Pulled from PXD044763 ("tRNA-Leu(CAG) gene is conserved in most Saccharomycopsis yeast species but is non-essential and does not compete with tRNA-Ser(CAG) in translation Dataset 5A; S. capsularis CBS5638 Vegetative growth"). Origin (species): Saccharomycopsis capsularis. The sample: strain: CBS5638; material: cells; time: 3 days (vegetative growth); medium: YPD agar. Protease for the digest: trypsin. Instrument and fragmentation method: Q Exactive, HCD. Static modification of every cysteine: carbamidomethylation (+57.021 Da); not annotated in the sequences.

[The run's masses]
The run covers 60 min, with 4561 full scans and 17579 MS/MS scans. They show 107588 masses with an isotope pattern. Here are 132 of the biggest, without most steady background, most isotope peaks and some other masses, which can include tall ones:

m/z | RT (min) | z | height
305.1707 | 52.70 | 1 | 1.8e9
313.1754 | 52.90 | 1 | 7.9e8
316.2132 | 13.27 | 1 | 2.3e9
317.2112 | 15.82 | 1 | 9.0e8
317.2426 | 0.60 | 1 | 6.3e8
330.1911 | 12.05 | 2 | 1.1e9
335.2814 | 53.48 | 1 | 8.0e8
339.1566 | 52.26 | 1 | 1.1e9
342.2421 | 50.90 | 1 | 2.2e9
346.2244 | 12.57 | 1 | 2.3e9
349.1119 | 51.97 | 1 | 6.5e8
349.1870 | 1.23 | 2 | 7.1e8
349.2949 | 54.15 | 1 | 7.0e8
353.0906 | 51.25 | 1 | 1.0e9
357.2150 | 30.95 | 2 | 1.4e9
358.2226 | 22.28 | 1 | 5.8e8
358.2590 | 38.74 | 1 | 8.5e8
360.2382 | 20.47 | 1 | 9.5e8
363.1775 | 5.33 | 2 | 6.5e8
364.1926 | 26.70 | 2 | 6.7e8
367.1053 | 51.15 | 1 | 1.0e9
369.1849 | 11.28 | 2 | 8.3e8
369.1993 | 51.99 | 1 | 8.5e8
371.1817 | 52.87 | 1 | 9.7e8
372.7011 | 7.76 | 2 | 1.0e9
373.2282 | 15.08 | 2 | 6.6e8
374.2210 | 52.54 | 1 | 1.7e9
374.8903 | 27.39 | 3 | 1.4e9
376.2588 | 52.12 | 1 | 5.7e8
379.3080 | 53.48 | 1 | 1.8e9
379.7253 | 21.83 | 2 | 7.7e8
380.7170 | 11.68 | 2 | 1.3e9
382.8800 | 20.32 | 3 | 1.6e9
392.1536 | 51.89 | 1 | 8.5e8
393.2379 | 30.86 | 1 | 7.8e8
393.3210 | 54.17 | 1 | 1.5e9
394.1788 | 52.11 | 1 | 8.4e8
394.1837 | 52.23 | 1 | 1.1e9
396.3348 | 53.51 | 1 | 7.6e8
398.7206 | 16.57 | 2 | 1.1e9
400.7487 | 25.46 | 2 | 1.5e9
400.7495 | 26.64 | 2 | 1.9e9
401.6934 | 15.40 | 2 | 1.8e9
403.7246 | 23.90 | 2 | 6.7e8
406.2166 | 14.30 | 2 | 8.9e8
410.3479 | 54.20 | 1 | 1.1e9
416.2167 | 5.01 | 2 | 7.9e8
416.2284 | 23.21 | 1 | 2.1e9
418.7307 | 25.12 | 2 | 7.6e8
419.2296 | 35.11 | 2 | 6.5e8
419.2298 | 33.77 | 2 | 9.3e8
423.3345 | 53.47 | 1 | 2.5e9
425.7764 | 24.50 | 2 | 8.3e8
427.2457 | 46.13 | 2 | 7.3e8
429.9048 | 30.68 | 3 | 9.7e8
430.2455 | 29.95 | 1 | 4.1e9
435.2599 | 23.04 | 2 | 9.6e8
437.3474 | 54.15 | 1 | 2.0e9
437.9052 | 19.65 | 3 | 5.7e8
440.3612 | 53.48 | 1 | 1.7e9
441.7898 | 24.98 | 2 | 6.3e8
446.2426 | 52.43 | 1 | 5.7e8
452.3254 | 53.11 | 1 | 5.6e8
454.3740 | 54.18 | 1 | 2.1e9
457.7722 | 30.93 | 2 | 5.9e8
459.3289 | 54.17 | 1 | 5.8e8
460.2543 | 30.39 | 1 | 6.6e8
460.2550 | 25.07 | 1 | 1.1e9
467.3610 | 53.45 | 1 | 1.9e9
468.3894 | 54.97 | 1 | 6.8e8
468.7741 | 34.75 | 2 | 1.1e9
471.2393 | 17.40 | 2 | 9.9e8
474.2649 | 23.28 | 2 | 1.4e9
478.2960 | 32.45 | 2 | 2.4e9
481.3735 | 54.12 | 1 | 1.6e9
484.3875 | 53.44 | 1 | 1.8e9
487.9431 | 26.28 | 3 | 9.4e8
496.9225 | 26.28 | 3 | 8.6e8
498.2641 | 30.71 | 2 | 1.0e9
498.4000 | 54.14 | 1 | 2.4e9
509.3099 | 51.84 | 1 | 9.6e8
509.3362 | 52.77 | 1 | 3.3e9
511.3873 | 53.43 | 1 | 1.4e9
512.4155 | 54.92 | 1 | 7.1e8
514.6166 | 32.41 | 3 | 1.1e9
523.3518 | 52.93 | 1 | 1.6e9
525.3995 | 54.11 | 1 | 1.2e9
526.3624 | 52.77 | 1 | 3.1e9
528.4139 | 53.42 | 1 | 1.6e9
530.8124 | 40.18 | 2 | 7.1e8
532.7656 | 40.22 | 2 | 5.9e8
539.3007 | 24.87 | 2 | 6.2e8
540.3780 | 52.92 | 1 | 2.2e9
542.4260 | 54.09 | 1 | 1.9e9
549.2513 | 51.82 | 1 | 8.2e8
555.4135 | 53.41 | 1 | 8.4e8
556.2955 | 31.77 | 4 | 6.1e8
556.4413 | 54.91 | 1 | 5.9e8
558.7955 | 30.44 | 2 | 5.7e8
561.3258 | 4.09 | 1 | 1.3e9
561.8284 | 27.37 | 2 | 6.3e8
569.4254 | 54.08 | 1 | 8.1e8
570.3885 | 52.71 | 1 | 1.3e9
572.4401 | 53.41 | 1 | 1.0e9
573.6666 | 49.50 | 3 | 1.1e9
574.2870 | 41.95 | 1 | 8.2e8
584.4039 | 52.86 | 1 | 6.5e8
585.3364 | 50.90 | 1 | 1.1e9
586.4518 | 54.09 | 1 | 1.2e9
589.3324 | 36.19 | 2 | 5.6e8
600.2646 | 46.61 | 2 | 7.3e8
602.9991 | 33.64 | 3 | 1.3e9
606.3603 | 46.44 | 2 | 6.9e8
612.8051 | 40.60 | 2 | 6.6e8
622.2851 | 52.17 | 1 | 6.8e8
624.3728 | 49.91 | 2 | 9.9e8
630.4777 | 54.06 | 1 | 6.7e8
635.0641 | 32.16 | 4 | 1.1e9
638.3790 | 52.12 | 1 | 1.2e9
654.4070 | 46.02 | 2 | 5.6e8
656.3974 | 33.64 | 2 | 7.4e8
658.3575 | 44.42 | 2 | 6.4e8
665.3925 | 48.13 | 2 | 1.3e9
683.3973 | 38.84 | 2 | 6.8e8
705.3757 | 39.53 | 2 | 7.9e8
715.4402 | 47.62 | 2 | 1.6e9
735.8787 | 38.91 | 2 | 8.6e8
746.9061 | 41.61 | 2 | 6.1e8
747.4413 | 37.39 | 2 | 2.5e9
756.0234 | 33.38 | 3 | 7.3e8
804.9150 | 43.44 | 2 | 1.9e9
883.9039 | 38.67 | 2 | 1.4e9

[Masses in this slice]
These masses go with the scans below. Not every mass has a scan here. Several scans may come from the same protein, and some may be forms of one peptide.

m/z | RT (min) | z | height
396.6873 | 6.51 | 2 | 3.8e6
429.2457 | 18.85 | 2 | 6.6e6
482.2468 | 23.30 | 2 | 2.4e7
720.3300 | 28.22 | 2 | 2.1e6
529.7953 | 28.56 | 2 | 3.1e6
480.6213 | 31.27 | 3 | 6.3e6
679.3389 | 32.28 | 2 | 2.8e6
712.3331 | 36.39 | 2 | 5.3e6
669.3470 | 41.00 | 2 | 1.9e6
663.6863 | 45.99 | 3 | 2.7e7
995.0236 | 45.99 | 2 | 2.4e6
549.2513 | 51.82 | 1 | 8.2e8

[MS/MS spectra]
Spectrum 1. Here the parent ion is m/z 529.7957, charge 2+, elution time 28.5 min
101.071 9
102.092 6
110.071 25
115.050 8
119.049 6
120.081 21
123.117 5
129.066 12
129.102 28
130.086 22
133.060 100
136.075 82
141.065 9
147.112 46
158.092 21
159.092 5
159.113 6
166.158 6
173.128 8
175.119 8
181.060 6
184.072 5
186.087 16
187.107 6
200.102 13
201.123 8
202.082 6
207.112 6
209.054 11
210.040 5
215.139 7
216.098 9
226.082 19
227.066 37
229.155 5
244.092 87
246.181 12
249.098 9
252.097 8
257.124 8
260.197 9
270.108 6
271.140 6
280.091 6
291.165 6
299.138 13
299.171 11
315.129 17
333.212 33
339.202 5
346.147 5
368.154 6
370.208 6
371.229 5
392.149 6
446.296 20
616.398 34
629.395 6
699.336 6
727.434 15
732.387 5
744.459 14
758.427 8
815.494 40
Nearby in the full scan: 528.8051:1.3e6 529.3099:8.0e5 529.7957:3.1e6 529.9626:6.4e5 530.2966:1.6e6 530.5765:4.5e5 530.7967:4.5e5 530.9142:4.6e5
Peptide call: DQAQGLLSVK - 0.99
Peaks accounted for:
101.071 9 imm. Q
102.092 6 n/a
110.071 25 n/a
115.050 8 n/a
119.049 6 n/a
120.081 21 n/a
123.117 5 n/a
129.066 12 n/a
129.102 28 y1-H2O+
130.086 22 y1-NH3+
133.060 100 n/a
136.075 82 n/a
141.065 9 n/a
147.112 46 y1+
158.092 21 int(QG-CO)
159.092 5 n/a
159.113 6 int(SV-CO)
166.158 6 n/a
173.128 8 int(LS-CO)
175.119 8 n/a
181.060 6 n/a
184.072 5 n/a
186.087 16 int(QG)
187.107 6 int(SV)
200.102 13 int(QA)
201.123 8 int(LS)
202.082 6 n/a
207.112 6 n/a
209.054 11 n/a
210.040 5 n/a
215.139 7 n/a
216.098 9 a2+
226.082 19 b2-H2O+
227.066 37 b2-NH3+
229.155 5 y2-NH3+
244.092 87 b2+
246.181 12 y2+
249.098 9 n/a
252.097 8 n/a
257.124 8 int(AQG)
260.197 9 n/a
270.108 6 n/a
271.140 6 n/a
280.091 6 n/a
291.165 6 n/a
299.138 13 n/a
299.171 11 int(QGL)
315.129 17 b3+
333.212 33 y3+
339.202 5 n/a
346.147 5 n/a
368.154 6 n/a
370.208 6 int(AQGL)
371.229 5 int(GLLS)
392.149 6 n/a
446.296 20 y4+
616.398 34 y6+
629.395 6 n/a
699.336 6 n/a
727.434 15 y7-NH3+
732.387 5 n/a
744.459 14 y7+
758.427 8 n/a
815.494 40 y8+

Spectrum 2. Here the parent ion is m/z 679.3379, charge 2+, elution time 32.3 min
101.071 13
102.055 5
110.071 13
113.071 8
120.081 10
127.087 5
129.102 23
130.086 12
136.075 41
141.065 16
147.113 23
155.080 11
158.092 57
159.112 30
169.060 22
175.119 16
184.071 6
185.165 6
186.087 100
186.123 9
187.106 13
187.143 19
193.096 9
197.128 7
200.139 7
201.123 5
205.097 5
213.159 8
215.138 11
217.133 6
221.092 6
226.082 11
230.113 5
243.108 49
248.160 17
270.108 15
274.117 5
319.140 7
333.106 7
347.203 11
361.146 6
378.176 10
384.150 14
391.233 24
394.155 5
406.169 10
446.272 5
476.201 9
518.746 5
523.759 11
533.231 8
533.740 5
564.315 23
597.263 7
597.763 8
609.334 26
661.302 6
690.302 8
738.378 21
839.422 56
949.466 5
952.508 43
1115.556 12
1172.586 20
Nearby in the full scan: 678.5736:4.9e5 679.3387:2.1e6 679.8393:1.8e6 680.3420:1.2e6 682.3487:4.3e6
Peptide call: NAGYLTEYVATR - 0.99
Peaks accounted for:
101.071 13 n/a
102.055 5 imm. E
110.071 13 n/a
113.071 8 n/a
120.081 10 n/a
127.087 5 n/a
129.102 23 n/a
130.086 12 n/a
136.075 41 imm. Y
141.065 16 n/a
147.113 23 n/a
155.080 11 n/a
158.092 57 a2+
159.112 30 n/a
169.060 22 b2-NH3+
175.119 16 y1+
184.071 6 n/a
185.165 6 n/a
186.087 100 b2+
186.123 9 n/a
187.106 13 n/a
187.143 19 int(LT-CO)
193.096 9 int(GY-CO)
197.128 7 int(LT-H2O)
200.139 7 n/a
201.123 5 n/a
205.097 5 n/a
213.159 8 n/a
215.138 11 int(LT)
217.133 6 n/a
221.092 6 int(GY)
226.082 11 b3-NH3+
230.113 5 n/a
243.108 49 b3+
248.160 17 n/a
270.108 15 n/a
274.117 5 n/a
319.140 7 n/a
333.106 7 n/a
347.203 11 y3+
361.146 6 n/a
378.176 10 a4+
384.150 14 n/a
391.233 24 n/a
394.155 5 n/a
406.169 10 b4+
446.272 5 y4+
476.201 9 n/a
518.746 5 n/a
523.759 11 n/a
533.231 8 n/a
533.740 5 n/a
564.315 23 n/a
597.263 7 n/a
597.763 8 n/a
609.334 26 y5+
661.302 6 n/a
690.302 8 n/a
738.378 21 y6+
839.422 56 y7+
949.466 5 n/a
952.508 43 y8+
1115.556 12 n/a
1172.586 20 y10+

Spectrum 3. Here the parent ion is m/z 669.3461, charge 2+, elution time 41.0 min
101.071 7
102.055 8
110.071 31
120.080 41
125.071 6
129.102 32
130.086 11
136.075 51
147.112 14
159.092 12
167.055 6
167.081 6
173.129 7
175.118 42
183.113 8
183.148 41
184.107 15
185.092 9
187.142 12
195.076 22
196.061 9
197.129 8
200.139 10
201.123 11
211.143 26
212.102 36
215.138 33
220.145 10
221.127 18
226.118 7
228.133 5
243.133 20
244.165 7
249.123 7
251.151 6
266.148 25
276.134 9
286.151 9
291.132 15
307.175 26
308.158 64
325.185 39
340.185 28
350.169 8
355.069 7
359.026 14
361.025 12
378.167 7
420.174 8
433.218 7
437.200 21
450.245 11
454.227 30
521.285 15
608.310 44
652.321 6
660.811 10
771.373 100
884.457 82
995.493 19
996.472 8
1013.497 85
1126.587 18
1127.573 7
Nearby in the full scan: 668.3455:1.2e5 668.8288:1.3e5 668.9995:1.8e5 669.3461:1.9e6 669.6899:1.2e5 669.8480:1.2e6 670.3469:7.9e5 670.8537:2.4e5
Peptide call: NPLEIYSAFQR - 0.99
Peaks accounted for:
101.071 7 imm. Q
102.055 8 imm. E
110.071 31 n/a
120.080 41 imm. F
125.071 6 n/a
129.102 32 n/a
130.086 11 n/a
136.075 51 imm. Y
147.112 14 n/a
159.092 12 n/a
167.055 6 n/a
167.081 6 n/a
173.129 7 n/a
175.118 42 y1+
183.113 8 n/a
183.148 41 int(PL-CO)
184.107 15 a2+
185.092 9 n/a
187.142 12 n/a
195.076 22 b2-NH3+
196.061 9 n/a
197.129 8 n/a
200.139 10 n/a
201.123 11 n/a
211.143 26 int(PL)
212.102 36 b2+
215.138 33 int(LE-CO)
220.145 10 n/a
221.127 18 n/a
226.118 7 n/a
228.133 5 n/a
243.133 20 int(LE)
244.165 7 n/a
249.123 7 n/a
251.151 6 n/a
266.148 25 n/a
276.134 9 int(FQ)
286.151 9 y2-NH3+
291.132 15 n/a
307.175 26 b3-H2O+
308.158 64 b3-NH3+
325.185 39 b3+
340.185 28 int(PLE)
350.169 8 n/a
355.069 7 n/a
359.026 14 n/a
361.025 12 n/a
378.167 7 n/a
420.174 8 n/a
433.218 7 y3-NH3+
437.200 21 b4-NH3+
450.245 11 y3+
454.227 30 b4+
521.285 15 y4+
608.310 44 y5+
652.321 6 n/a
660.811 10 n/a
771.373 100 y6+
884.457 82 y7+
995.493 19 y8-H2O+
996.472 8 y8-NH3+
1013.497 85 y8+
1126.587 18 y9+
1127.573 7 n/a

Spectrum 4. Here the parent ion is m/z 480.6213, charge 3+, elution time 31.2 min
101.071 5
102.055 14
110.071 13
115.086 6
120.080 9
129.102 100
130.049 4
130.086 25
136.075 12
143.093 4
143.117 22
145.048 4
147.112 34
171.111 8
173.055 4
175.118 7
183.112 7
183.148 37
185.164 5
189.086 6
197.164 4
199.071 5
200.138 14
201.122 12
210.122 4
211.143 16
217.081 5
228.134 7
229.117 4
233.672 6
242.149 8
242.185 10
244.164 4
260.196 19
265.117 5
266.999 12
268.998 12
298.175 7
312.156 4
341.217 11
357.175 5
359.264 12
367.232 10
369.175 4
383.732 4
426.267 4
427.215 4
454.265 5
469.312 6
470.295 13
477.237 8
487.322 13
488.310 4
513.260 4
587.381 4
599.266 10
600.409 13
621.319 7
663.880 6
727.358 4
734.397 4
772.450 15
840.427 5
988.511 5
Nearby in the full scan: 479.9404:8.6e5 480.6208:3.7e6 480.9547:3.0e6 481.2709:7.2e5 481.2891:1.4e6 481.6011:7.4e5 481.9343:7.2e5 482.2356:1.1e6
Peptide call: IKPLSEGDIQVLK - 0.99
Peaks accounted for:
101.071 5 imm. Q
102.055 14 imm. E
110.071 13 n/a
115.086 6 n/a
120.080 9 n/a
129.102 100 y1-H2O+
130.049 4 n/a
130.086 25 y1-NH3+
136.075 12 n/a
143.093 4 n/a
143.117 22 n/a
145.048 4 n/a
147.112 34 y1+
171.111 8 n/a
173.055 4 n/a
175.118 7 n/a
183.112 7 n/a
183.148 37 n/a
185.164 5 n/a
189.086 6 n/a
197.164 4 n/a
199.071 5 n/a
200.138 14 n/a
201.122 12 n/a
210.122 4 n/a
211.143 16 n/a
217.081 5 n/a
228.134 7 n/a
229.117 4 n/a
233.672 6 n/a
242.149 8 n/a
242.185 10 b2+
244.164 4 y4++
260.196 19 y2+
265.117 5 n/a
266.999 12 n/a
268.998 12 n/a
298.175 7 int(PLS)
312.156 4 n/a
341.217 11 int(IQV)
357.175 5 int(DIQ)
359.264 12 y3+
367.232 10 n/a
369.175 4 n/a
383.732 4 n/a
426.267 4 int(KPLS)
427.215 4 int(PLSE)
454.265 5 n/a
469.312 6 y4-H2O+
470.295 13 y4-NH3+
477.237 8 n/a
487.322 13 y4+
488.310 4 n/a
513.260 4 n/a
587.381 4 n/a
599.266 10 int(PLSEGD)
600.409 13 y5+
621.319 7 n/a
663.880 6 y12++
727.358 4 n/a
734.397 4 n/a
772.450 15 y7+
840.427 5 n/a
988.511 5 n/a

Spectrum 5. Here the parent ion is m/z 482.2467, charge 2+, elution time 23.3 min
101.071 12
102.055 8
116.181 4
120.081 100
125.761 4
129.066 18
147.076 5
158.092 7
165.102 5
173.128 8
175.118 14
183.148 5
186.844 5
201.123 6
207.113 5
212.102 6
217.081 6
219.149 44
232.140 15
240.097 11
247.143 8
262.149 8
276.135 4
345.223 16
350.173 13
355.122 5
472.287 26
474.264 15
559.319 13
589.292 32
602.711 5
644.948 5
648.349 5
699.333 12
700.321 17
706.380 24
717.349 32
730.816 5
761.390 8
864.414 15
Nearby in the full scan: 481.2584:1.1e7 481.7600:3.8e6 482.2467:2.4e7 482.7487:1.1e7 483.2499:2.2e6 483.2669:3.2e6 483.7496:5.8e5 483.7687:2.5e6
Peptide call: VFQDEIGR - 0.99
Peaks accounted for:
101.071 12 imm. Q
102.055 8 imm. E
116.181 4 n/a
120.081 100 imm. F
125.761 4 n/a
129.066 18 n/a
147.076 5 n/a
158.092 7 y1-NH3+
165.102 5 n/a
173.128 8 n/a
175.118 14 y1+
183.148 5 n/a
186.844 5 n/a
201.123 6 n/a
207.113 5 n/a
212.102 6 n/a
217.081 6 n/a
219.149 44 a2+
232.140 15 y2+
240.097 11 n/a
247.143 8 b2+
262.149 8 n/a
276.135 4 int(FQ)
345.223 16 y3+
350.173 13 y6-H2O++
355.122 5 n/a
472.287 26 n/a
474.264 15 y4+
559.319 13 n/a
589.292 32 y5+
602.711 5 n/a
644.948 5 n/a
648.349 5 n/a
699.333 12 y6-H2O+
700.321 17 y6-NH3+
706.380 24 n/a
717.349 32 y6+
730.816 5 n/a
761.390 8 n/a
864.414 15 y7+

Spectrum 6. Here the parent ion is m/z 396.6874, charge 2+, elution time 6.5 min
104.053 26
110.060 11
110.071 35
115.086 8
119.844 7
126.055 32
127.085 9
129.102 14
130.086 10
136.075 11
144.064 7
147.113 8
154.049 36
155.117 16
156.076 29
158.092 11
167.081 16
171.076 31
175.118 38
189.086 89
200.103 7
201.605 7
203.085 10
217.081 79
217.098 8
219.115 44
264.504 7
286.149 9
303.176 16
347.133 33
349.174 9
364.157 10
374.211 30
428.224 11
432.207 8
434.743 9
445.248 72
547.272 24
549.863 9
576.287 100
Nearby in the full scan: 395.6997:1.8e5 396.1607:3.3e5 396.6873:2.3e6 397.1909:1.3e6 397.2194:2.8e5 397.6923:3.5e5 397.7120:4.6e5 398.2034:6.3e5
Peptide call: SEMAAQR - 0.99
Peaks accounted for:
104.053 26 imm. M
110.060 11 n/a
110.071 35 n/a
115.086 8 n/a
119.844 7 n/a
126.055 32 n/a
127.085 9 n/a
129.102 14 n/a
130.086 10 n/a
136.075 11 n/a
144.064 7 n/a
147.113 8 n/a
154.049 36 n/a
155.117 16 n/a
156.076 29 n/a
158.092 11 y1-NH3+
167.081 16 n/a
171.076 31 n/a
175.118 38 y1+
189.086 89 a2+
200.103 7 int(AQ)
201.605 7 n/a
203.085 10 int(MA)
217.081 79 b2+
217.098 8 n/a
219.115 44 n/a
264.504 7 n/a
286.149 9 y2-NH3+
303.176 16 y2+
347.133 33 n/a
349.174 9 n/a
364.157 10 n/a
374.211 30 y3+
428.224 11 y4-NH3+
432.207 8 n/a
434.743 9 n/a
445.248 72 y4+
547.272 24 n/a
549.863 9 n/a
576.287 100 y5+

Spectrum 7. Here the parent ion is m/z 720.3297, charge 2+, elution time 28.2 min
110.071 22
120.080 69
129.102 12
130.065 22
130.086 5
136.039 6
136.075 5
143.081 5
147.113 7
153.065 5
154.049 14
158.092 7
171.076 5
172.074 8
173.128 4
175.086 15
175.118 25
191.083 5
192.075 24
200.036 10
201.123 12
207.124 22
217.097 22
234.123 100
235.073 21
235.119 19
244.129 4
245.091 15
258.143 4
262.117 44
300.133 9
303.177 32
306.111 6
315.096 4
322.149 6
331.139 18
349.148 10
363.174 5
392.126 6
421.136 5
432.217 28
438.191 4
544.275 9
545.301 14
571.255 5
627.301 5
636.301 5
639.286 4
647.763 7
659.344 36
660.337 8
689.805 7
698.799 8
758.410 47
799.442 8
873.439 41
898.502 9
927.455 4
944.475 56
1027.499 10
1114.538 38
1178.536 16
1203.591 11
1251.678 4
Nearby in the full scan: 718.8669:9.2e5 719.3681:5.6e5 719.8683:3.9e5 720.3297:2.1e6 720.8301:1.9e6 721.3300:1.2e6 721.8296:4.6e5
Peptide call: NFSM[Oxidation]ADVNIEGAR - 0.99
Peaks accounted for:
110.071 22 n/a
120.080 69 imm. F
129.102 12 n/a
130.065 22 n/a
130.086 5 n/a
136.039 6 n/a
136.075 5 n/a
143.081 5 n/a
147.113 7 n/a
153.065 5 n/a
154.049 14 n/a
158.092 7 y1-NH3+
171.076 5 n/a
172.074 8 n/a
173.128 4 n/a
175.086 15 n/a
175.118 25 y1+
191.083 5 n/a
192.075 24 n/a
200.036 10 n/a
201.123 12 n/a
207.124 22 n/a
217.097 22 n/a
234.123 100 a2+
235.073 21 int(SM[Oxidation])
235.119 19 n/a
244.129 4 n/a
245.091 15 b2-NH3+
258.143 4 n/a
262.117 44 b2+
300.133 9 n/a
303.177 32 y3+
306.111 6 int(SM[Oxidation]A)
315.096 4 n/a
322.149 6 n/a
331.139 18 b3-H2O+
349.148 10 b3+
363.174 5 n/a
392.126 6 n/a
421.136 5 int(SM[Oxidation]AD)
432.217 28 y4+
438.191 4 n/a
544.275 9 n/a
545.301 14 y5+
571.255 5 n/a
627.301 5 n/a
636.301 5 n/a
639.286 4 n/a
647.763 7 n/a
659.344 36 y6+
660.337 8 n/a
689.805 7 n/a
698.799 8 n/a
758.410 47 y7+
799.442 8 n/a
873.439 41 y8+
898.502 9 n/a
927.455 4 y9-NH3+
944.475 56 y9+
1027.499 10 n/a
1114.538 38 y11-CH4SO+
1178.536 16 y11+
1203.591 11 n/a
1251.678 4 n/a

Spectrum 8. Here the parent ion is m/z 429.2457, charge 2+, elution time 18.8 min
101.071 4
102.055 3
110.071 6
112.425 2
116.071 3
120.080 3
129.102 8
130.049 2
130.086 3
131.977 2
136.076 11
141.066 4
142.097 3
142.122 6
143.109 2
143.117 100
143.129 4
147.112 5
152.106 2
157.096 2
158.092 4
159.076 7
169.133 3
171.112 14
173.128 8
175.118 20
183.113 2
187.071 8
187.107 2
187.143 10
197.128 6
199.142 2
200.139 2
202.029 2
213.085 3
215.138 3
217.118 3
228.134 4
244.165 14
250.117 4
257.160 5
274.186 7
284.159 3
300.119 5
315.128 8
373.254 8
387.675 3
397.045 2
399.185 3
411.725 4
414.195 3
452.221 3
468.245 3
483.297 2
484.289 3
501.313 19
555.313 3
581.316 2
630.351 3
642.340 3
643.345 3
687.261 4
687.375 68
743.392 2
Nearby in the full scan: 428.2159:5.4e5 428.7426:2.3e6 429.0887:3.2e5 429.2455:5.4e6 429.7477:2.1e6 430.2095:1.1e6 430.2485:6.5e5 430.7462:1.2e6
Peptide call: GIGEQVVR - 0.99
Peaks accounted for:
101.071 4 imm. Q
102.055 3 imm. E
110.071 6 n/a
112.425 2 n/a
116.071 3 n/a
120.080 3 n/a
129.102 8 n/a
130.049 2 n/a
130.086 3 n/a
131.977 2 n/a
136.076 11 n/a
141.066 4 n/a
142.097 3 n/a
142.122 6 n/a
143.109 2 n/a
143.117 100 a2+
143.129 4 n/a
147.112 5 n/a
152.106 2 n/a
157.096 2 n/a
158.092 4 y1-NH3+
159.076 7 int(GE-CO)
169.133 3 n/a
171.112 14 b2+
173.128 8 n/a
175.118 20 y1+
183.113 2 n/a
187.071 8 int(GE)
187.107 2 n/a
187.143 10 n/a
197.128 6 n/a
199.142 2 int(VV)
200.139 2 a3+
202.029 2 n/a
213.085 3 n/a
215.138 3 n/a
217.118 3 n/a
228.134 4 b3+
244.165 14 n/a
250.117 4 n/a
257.160 5 y2-NH3+
274.186 7 y2+
284.159 3 n/a
300.119 5 n/a
315.128 8 int(GEQ)
373.254 8 y3+
387.675 3 n/a
397.045 2 n/a
399.185 3 n/a
411.725 4 n/a
414.195 3 int(GEQV)
452.221 3 n/a
468.245 3 n/a
483.297 2 n/a
484.289 3 y4-NH3+
501.313 19 y4+
555.313 3 n/a
581.316 2 n/a
630.351 3 y5+
642.340 3 n/a
643.345 3 n/a
687.261 4 n/a
687.375 68 y6+
743.392 2 n/a

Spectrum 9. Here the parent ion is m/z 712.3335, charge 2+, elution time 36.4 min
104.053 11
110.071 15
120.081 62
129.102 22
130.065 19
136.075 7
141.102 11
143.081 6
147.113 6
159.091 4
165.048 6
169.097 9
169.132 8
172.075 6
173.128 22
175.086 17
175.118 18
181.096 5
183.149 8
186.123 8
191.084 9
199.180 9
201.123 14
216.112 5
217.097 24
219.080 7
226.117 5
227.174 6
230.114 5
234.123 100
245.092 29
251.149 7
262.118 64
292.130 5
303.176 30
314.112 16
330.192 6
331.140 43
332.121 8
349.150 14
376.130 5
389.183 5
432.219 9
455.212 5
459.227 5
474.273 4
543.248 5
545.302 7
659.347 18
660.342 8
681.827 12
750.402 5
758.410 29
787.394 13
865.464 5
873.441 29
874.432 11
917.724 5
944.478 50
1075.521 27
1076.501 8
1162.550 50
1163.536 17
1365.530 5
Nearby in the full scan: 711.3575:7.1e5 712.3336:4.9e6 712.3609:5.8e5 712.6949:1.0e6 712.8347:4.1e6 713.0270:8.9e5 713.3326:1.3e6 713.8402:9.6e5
Compared with scan 7, the neutral mass is about 15.99 Da lighter. Recurring here: that scan's y1+, y3+, y4+, y5+, y6+, y7+, y8+ and y9+. Moved by the same mass: that scan's y11+ to 1162.550.
Peptide call: NFSMADVNIEGAR - 0.99
Peaks accounted for:
104.053 11 imm. M
110.071 15 n/a
120.081 62 imm. F
129.102 22 n/a
130.065 19 n/a
136.075 7 n/a
141.102 11 n/a
143.081 6 n/a
147.113 6 n/a
159.091 4 n/a
165.048 6 n/a
169.097 9 n/a
169.132 8 n/a
172.075 6 n/a
173.128 22 n/a
175.086 17 n/a
175.118 18 y1+
181.096 5 n/a
183.149 8 n/a
186.123 8 n/a
191.084 9 int(SM-CO)
199.180 9 n/a
201.123 14 n/a
216.112 5 n/a
217.097 24 n/a
219.080 7 int(SM)
226.117 5 n/a
227.174 6 n/a
230.114 5 n/a
234.123 100 a2+
245.092 29 b2-NH3+
251.149 7 n/a
262.118 64 b2+
292.130 5 n/a
303.176 30 y3+
314.112 16 n/a
330.192 6 n/a
331.140 43 b3-H2O+
332.121 8 b3-NH3+
349.150 14 b3+
376.130 5 n/a
389.183 5 n/a
432.219 9 y4+
455.212 5 n/a
459.227 5 n/a
474.273 4 n/a
543.248 5 n/a
545.302 7 y5+
659.347 18 y6+
660.342 8 n/a
681.827 12 n/a
750.402 5 n/a
758.410 29 y7+
787.394 13 n/a
865.464 5 n/a
873.441 29 y8+
874.432 11 n/a
917.724 5 n/a
944.478 50 y9+
1075.521 27 y10+
1076.501 8 n/a
1162.550 50 y11+
1163.536 17 n/a
1365.530 5 n/a

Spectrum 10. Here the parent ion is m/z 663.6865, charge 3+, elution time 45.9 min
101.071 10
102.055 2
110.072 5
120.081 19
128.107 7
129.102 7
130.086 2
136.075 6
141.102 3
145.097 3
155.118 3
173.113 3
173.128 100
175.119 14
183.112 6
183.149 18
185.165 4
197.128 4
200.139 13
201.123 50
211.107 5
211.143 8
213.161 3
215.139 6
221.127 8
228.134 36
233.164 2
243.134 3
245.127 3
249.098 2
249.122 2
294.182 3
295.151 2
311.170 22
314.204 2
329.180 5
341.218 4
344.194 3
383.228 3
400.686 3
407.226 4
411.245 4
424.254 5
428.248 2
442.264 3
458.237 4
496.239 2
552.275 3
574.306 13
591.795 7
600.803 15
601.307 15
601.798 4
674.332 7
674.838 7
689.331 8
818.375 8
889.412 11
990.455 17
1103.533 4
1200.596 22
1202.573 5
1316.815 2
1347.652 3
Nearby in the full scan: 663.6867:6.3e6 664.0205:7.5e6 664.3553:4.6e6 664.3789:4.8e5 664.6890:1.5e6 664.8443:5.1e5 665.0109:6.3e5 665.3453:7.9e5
Peptide call: TVINLTFPLTAEDYVHR - 0.99
Peaks accounted for:
101.071 10 n/a
102.055 2 imm. E
110.072 5 imm. H
120.081 19 imm. F
128.107 7 n/a
129.102 7 n/a
130.086 2 n/a
136.075 6 imm. Y
141.102 3 n/a
145.097 3 n/a
155.118 3 n/a
173.113 3 n/a
173.128 100 a2+
175.119 14 y1+
183.112 6 b2-H2O+
183.149 18 int(PL-CO)
185.165 4 int(VI-CO)
197.128 4 int(LT-H2O)
200.139 13 int(IN-CO)
201.123 50 b2+
211.107 5 n/a
211.143 8 int(PL)
213.161 3 int(VI)
215.139 6 int(LT)
221.127 8 int(TF-CO)
228.134 36 int(IN)
233.164 2 n/a
243.134 3 n/a
245.127 3 int(FP)
249.098 2 n/a
249.122 2 int(TF)
294.182 3 n/a
295.151 2 y2-NH3+
311.170 22 int(NLT-H2O)
314.204 2 b3+
329.180 5 int(NLT)
341.218 4 int(INL)
344.194 3 n/a
383.228 3 int(PLTA)
400.686 3 y6-H2O++
407.226 4 n/a
411.245 4 y3+
424.254 5 n/a
428.248 2 b4+
442.264 3 int(INLT)
458.237 4 n/a
496.239 2 n/a
552.275 3 y9++
574.306 13 y4+
591.795 7 y10-H2O++
600.803 15 y10++
601.307 15 y10++ 13C
601.798 4 n/a
674.332 7 y11++
674.838 7 y11++ 13C
689.331 8 y5+
818.375 8 y6+
889.412 11 y7+
990.455 17 y8+
1103.533 4 y9+
1200.596 22 y10+
1202.573 5 n/a
1316.815 2 n/a
1347.652 3 y11+

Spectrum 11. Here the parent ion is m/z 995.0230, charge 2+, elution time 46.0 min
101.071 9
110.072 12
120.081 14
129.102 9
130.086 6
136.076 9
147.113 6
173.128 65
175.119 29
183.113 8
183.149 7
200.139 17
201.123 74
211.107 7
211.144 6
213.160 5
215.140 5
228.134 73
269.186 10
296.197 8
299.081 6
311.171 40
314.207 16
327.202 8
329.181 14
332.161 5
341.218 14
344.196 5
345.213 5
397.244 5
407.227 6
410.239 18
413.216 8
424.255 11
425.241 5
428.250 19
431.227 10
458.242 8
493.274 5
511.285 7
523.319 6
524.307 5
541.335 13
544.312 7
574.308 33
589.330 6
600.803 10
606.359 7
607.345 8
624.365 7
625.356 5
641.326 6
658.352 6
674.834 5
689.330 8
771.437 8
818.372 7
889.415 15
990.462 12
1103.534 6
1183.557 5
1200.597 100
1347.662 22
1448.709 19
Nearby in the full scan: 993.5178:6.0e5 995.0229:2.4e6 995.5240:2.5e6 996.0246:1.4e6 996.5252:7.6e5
Same neutral mass as scan 10, in a different charge state and at about the same time. Shared peaks include that scan's y4+, y5+, y6+, y7+, y8+, y10+, y10++ and y11+.
Peptide call: TVINLTFPLTAEDYVHR - 0.99
Peaks accounted for:
101.071 9 n/a
110.072 12 imm. H
120.081 14 imm. F
129.102 9 n/a
130.086 6 n/a
136.076 9 imm. Y
147.113 6 n/a
173.128 65 a2+
175.119 29 y1+
183.113 8 b2-H2O+
183.149 7 int(PL-CO)
200.139 17 int(IN-CO)
201.123 74 b2+
211.107 7 n/a
211.144 6 int(PL)
213.160 5 int(VI)
215.140 5 int(LT)
228.134 73 int(IN)
269.186 10 n/a
296.197 8 b3-H2O+
299.081 6 n/a
311.171 40 int(NLT-H2O)
314.207 16 b3+
327.202 8 int(VIN)
329.181 14 int(NLT)
332.161 5 n/a
341.218 14 int(INL)
344.196 5 n/a
345.213 5 n/a
397.244 5 n/a
407.227 6 n/a
410.239 18 b4-H2O+
413.216 8 n/a
424.255 11 n/a
425.241 5 n/a
428.250 19 b4+
431.227 10 n/a
458.242 8 n/a
493.274 5 n/a
511.285 7 n/a
523.319 6 b5-H2O+
524.307 5 b5-NH3+
541.335 13 b5+
544.312 7 n/a
574.308 33 y4+
589.330 6 n/a
600.803 10 y10++
606.359 7 n/a
607.345 8 n/a
624.365 7 b6-H2O+
625.356 5 b6-NH3+
641.326 6 n/a
658.352 6 n/a
674.834 5 n/a
689.330 8 y5+
771.437 8 b7-H2O+
818.372 7 y6+
889.415 15 y7+
990.462 12 y8+
1103.534 6 n/a
1183.557 5 n/a
1200.597 100 y10+
1347.662 22 y11+
1448.709 19 y12+

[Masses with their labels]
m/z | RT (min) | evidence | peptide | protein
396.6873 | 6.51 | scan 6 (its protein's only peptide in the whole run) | SEMAAQR | Translation initiation factor eIF3 core subunit A (A0AAV5QSH3) (rests on one peptide)
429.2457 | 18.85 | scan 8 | GIGEQVVR | NAD-dependent epimerase/dehydratase domain-containing protein (A0AAV5QHM2)
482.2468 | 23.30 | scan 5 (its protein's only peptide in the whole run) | VFQDEIGR | TIF34 (rests on one peptide)
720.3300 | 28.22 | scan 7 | NFSM[Oxidation]ADVNIEGAR | NAD-dependent epimerase/dehydratase domain-containing protein (A0AAV5QHM2)
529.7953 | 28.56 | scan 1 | DQAQGLLSVK | Proteasome regulatory particle lid subunit (A0AAV5QQV5)
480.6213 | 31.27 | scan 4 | IKPLSEGDIQVLK | 26S proteasome regulatory subunit 7 homolog (A0AAV5QGN8)
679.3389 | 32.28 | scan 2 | NAGYLTEYVATR | Mitogen-activated protein kinase (A0AAV5QKN1)
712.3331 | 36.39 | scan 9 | NFSMADVNIEGAR | NAD-dependent epimerase/dehydratase domain-containing protein (A0AAV5QHM2)
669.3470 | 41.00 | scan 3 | NPLEIYSAFQR | Transcription elongation factor SPT5 (A0AAV5QQ33)
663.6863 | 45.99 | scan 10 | TVINLTFPLTAEDYVHR | ATP-dependent RNA helicase DBP3 (A0AAV5QF75)
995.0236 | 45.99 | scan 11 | TVINLTFPLTAEDYVHR | ATP-dependent RNA helicase DBP3 (A0AAV5QF75)
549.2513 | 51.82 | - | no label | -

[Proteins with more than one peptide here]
- Scans 7, 8 and 9: 2 peptides of NAD-dependent epimerase/dehydratase domain-containing protein (DASC09_016780, A0AAV5QHM2, Saccharomycopsis crataegensis). These scans cover residues 136-148 and 183-190 of its 376 residues.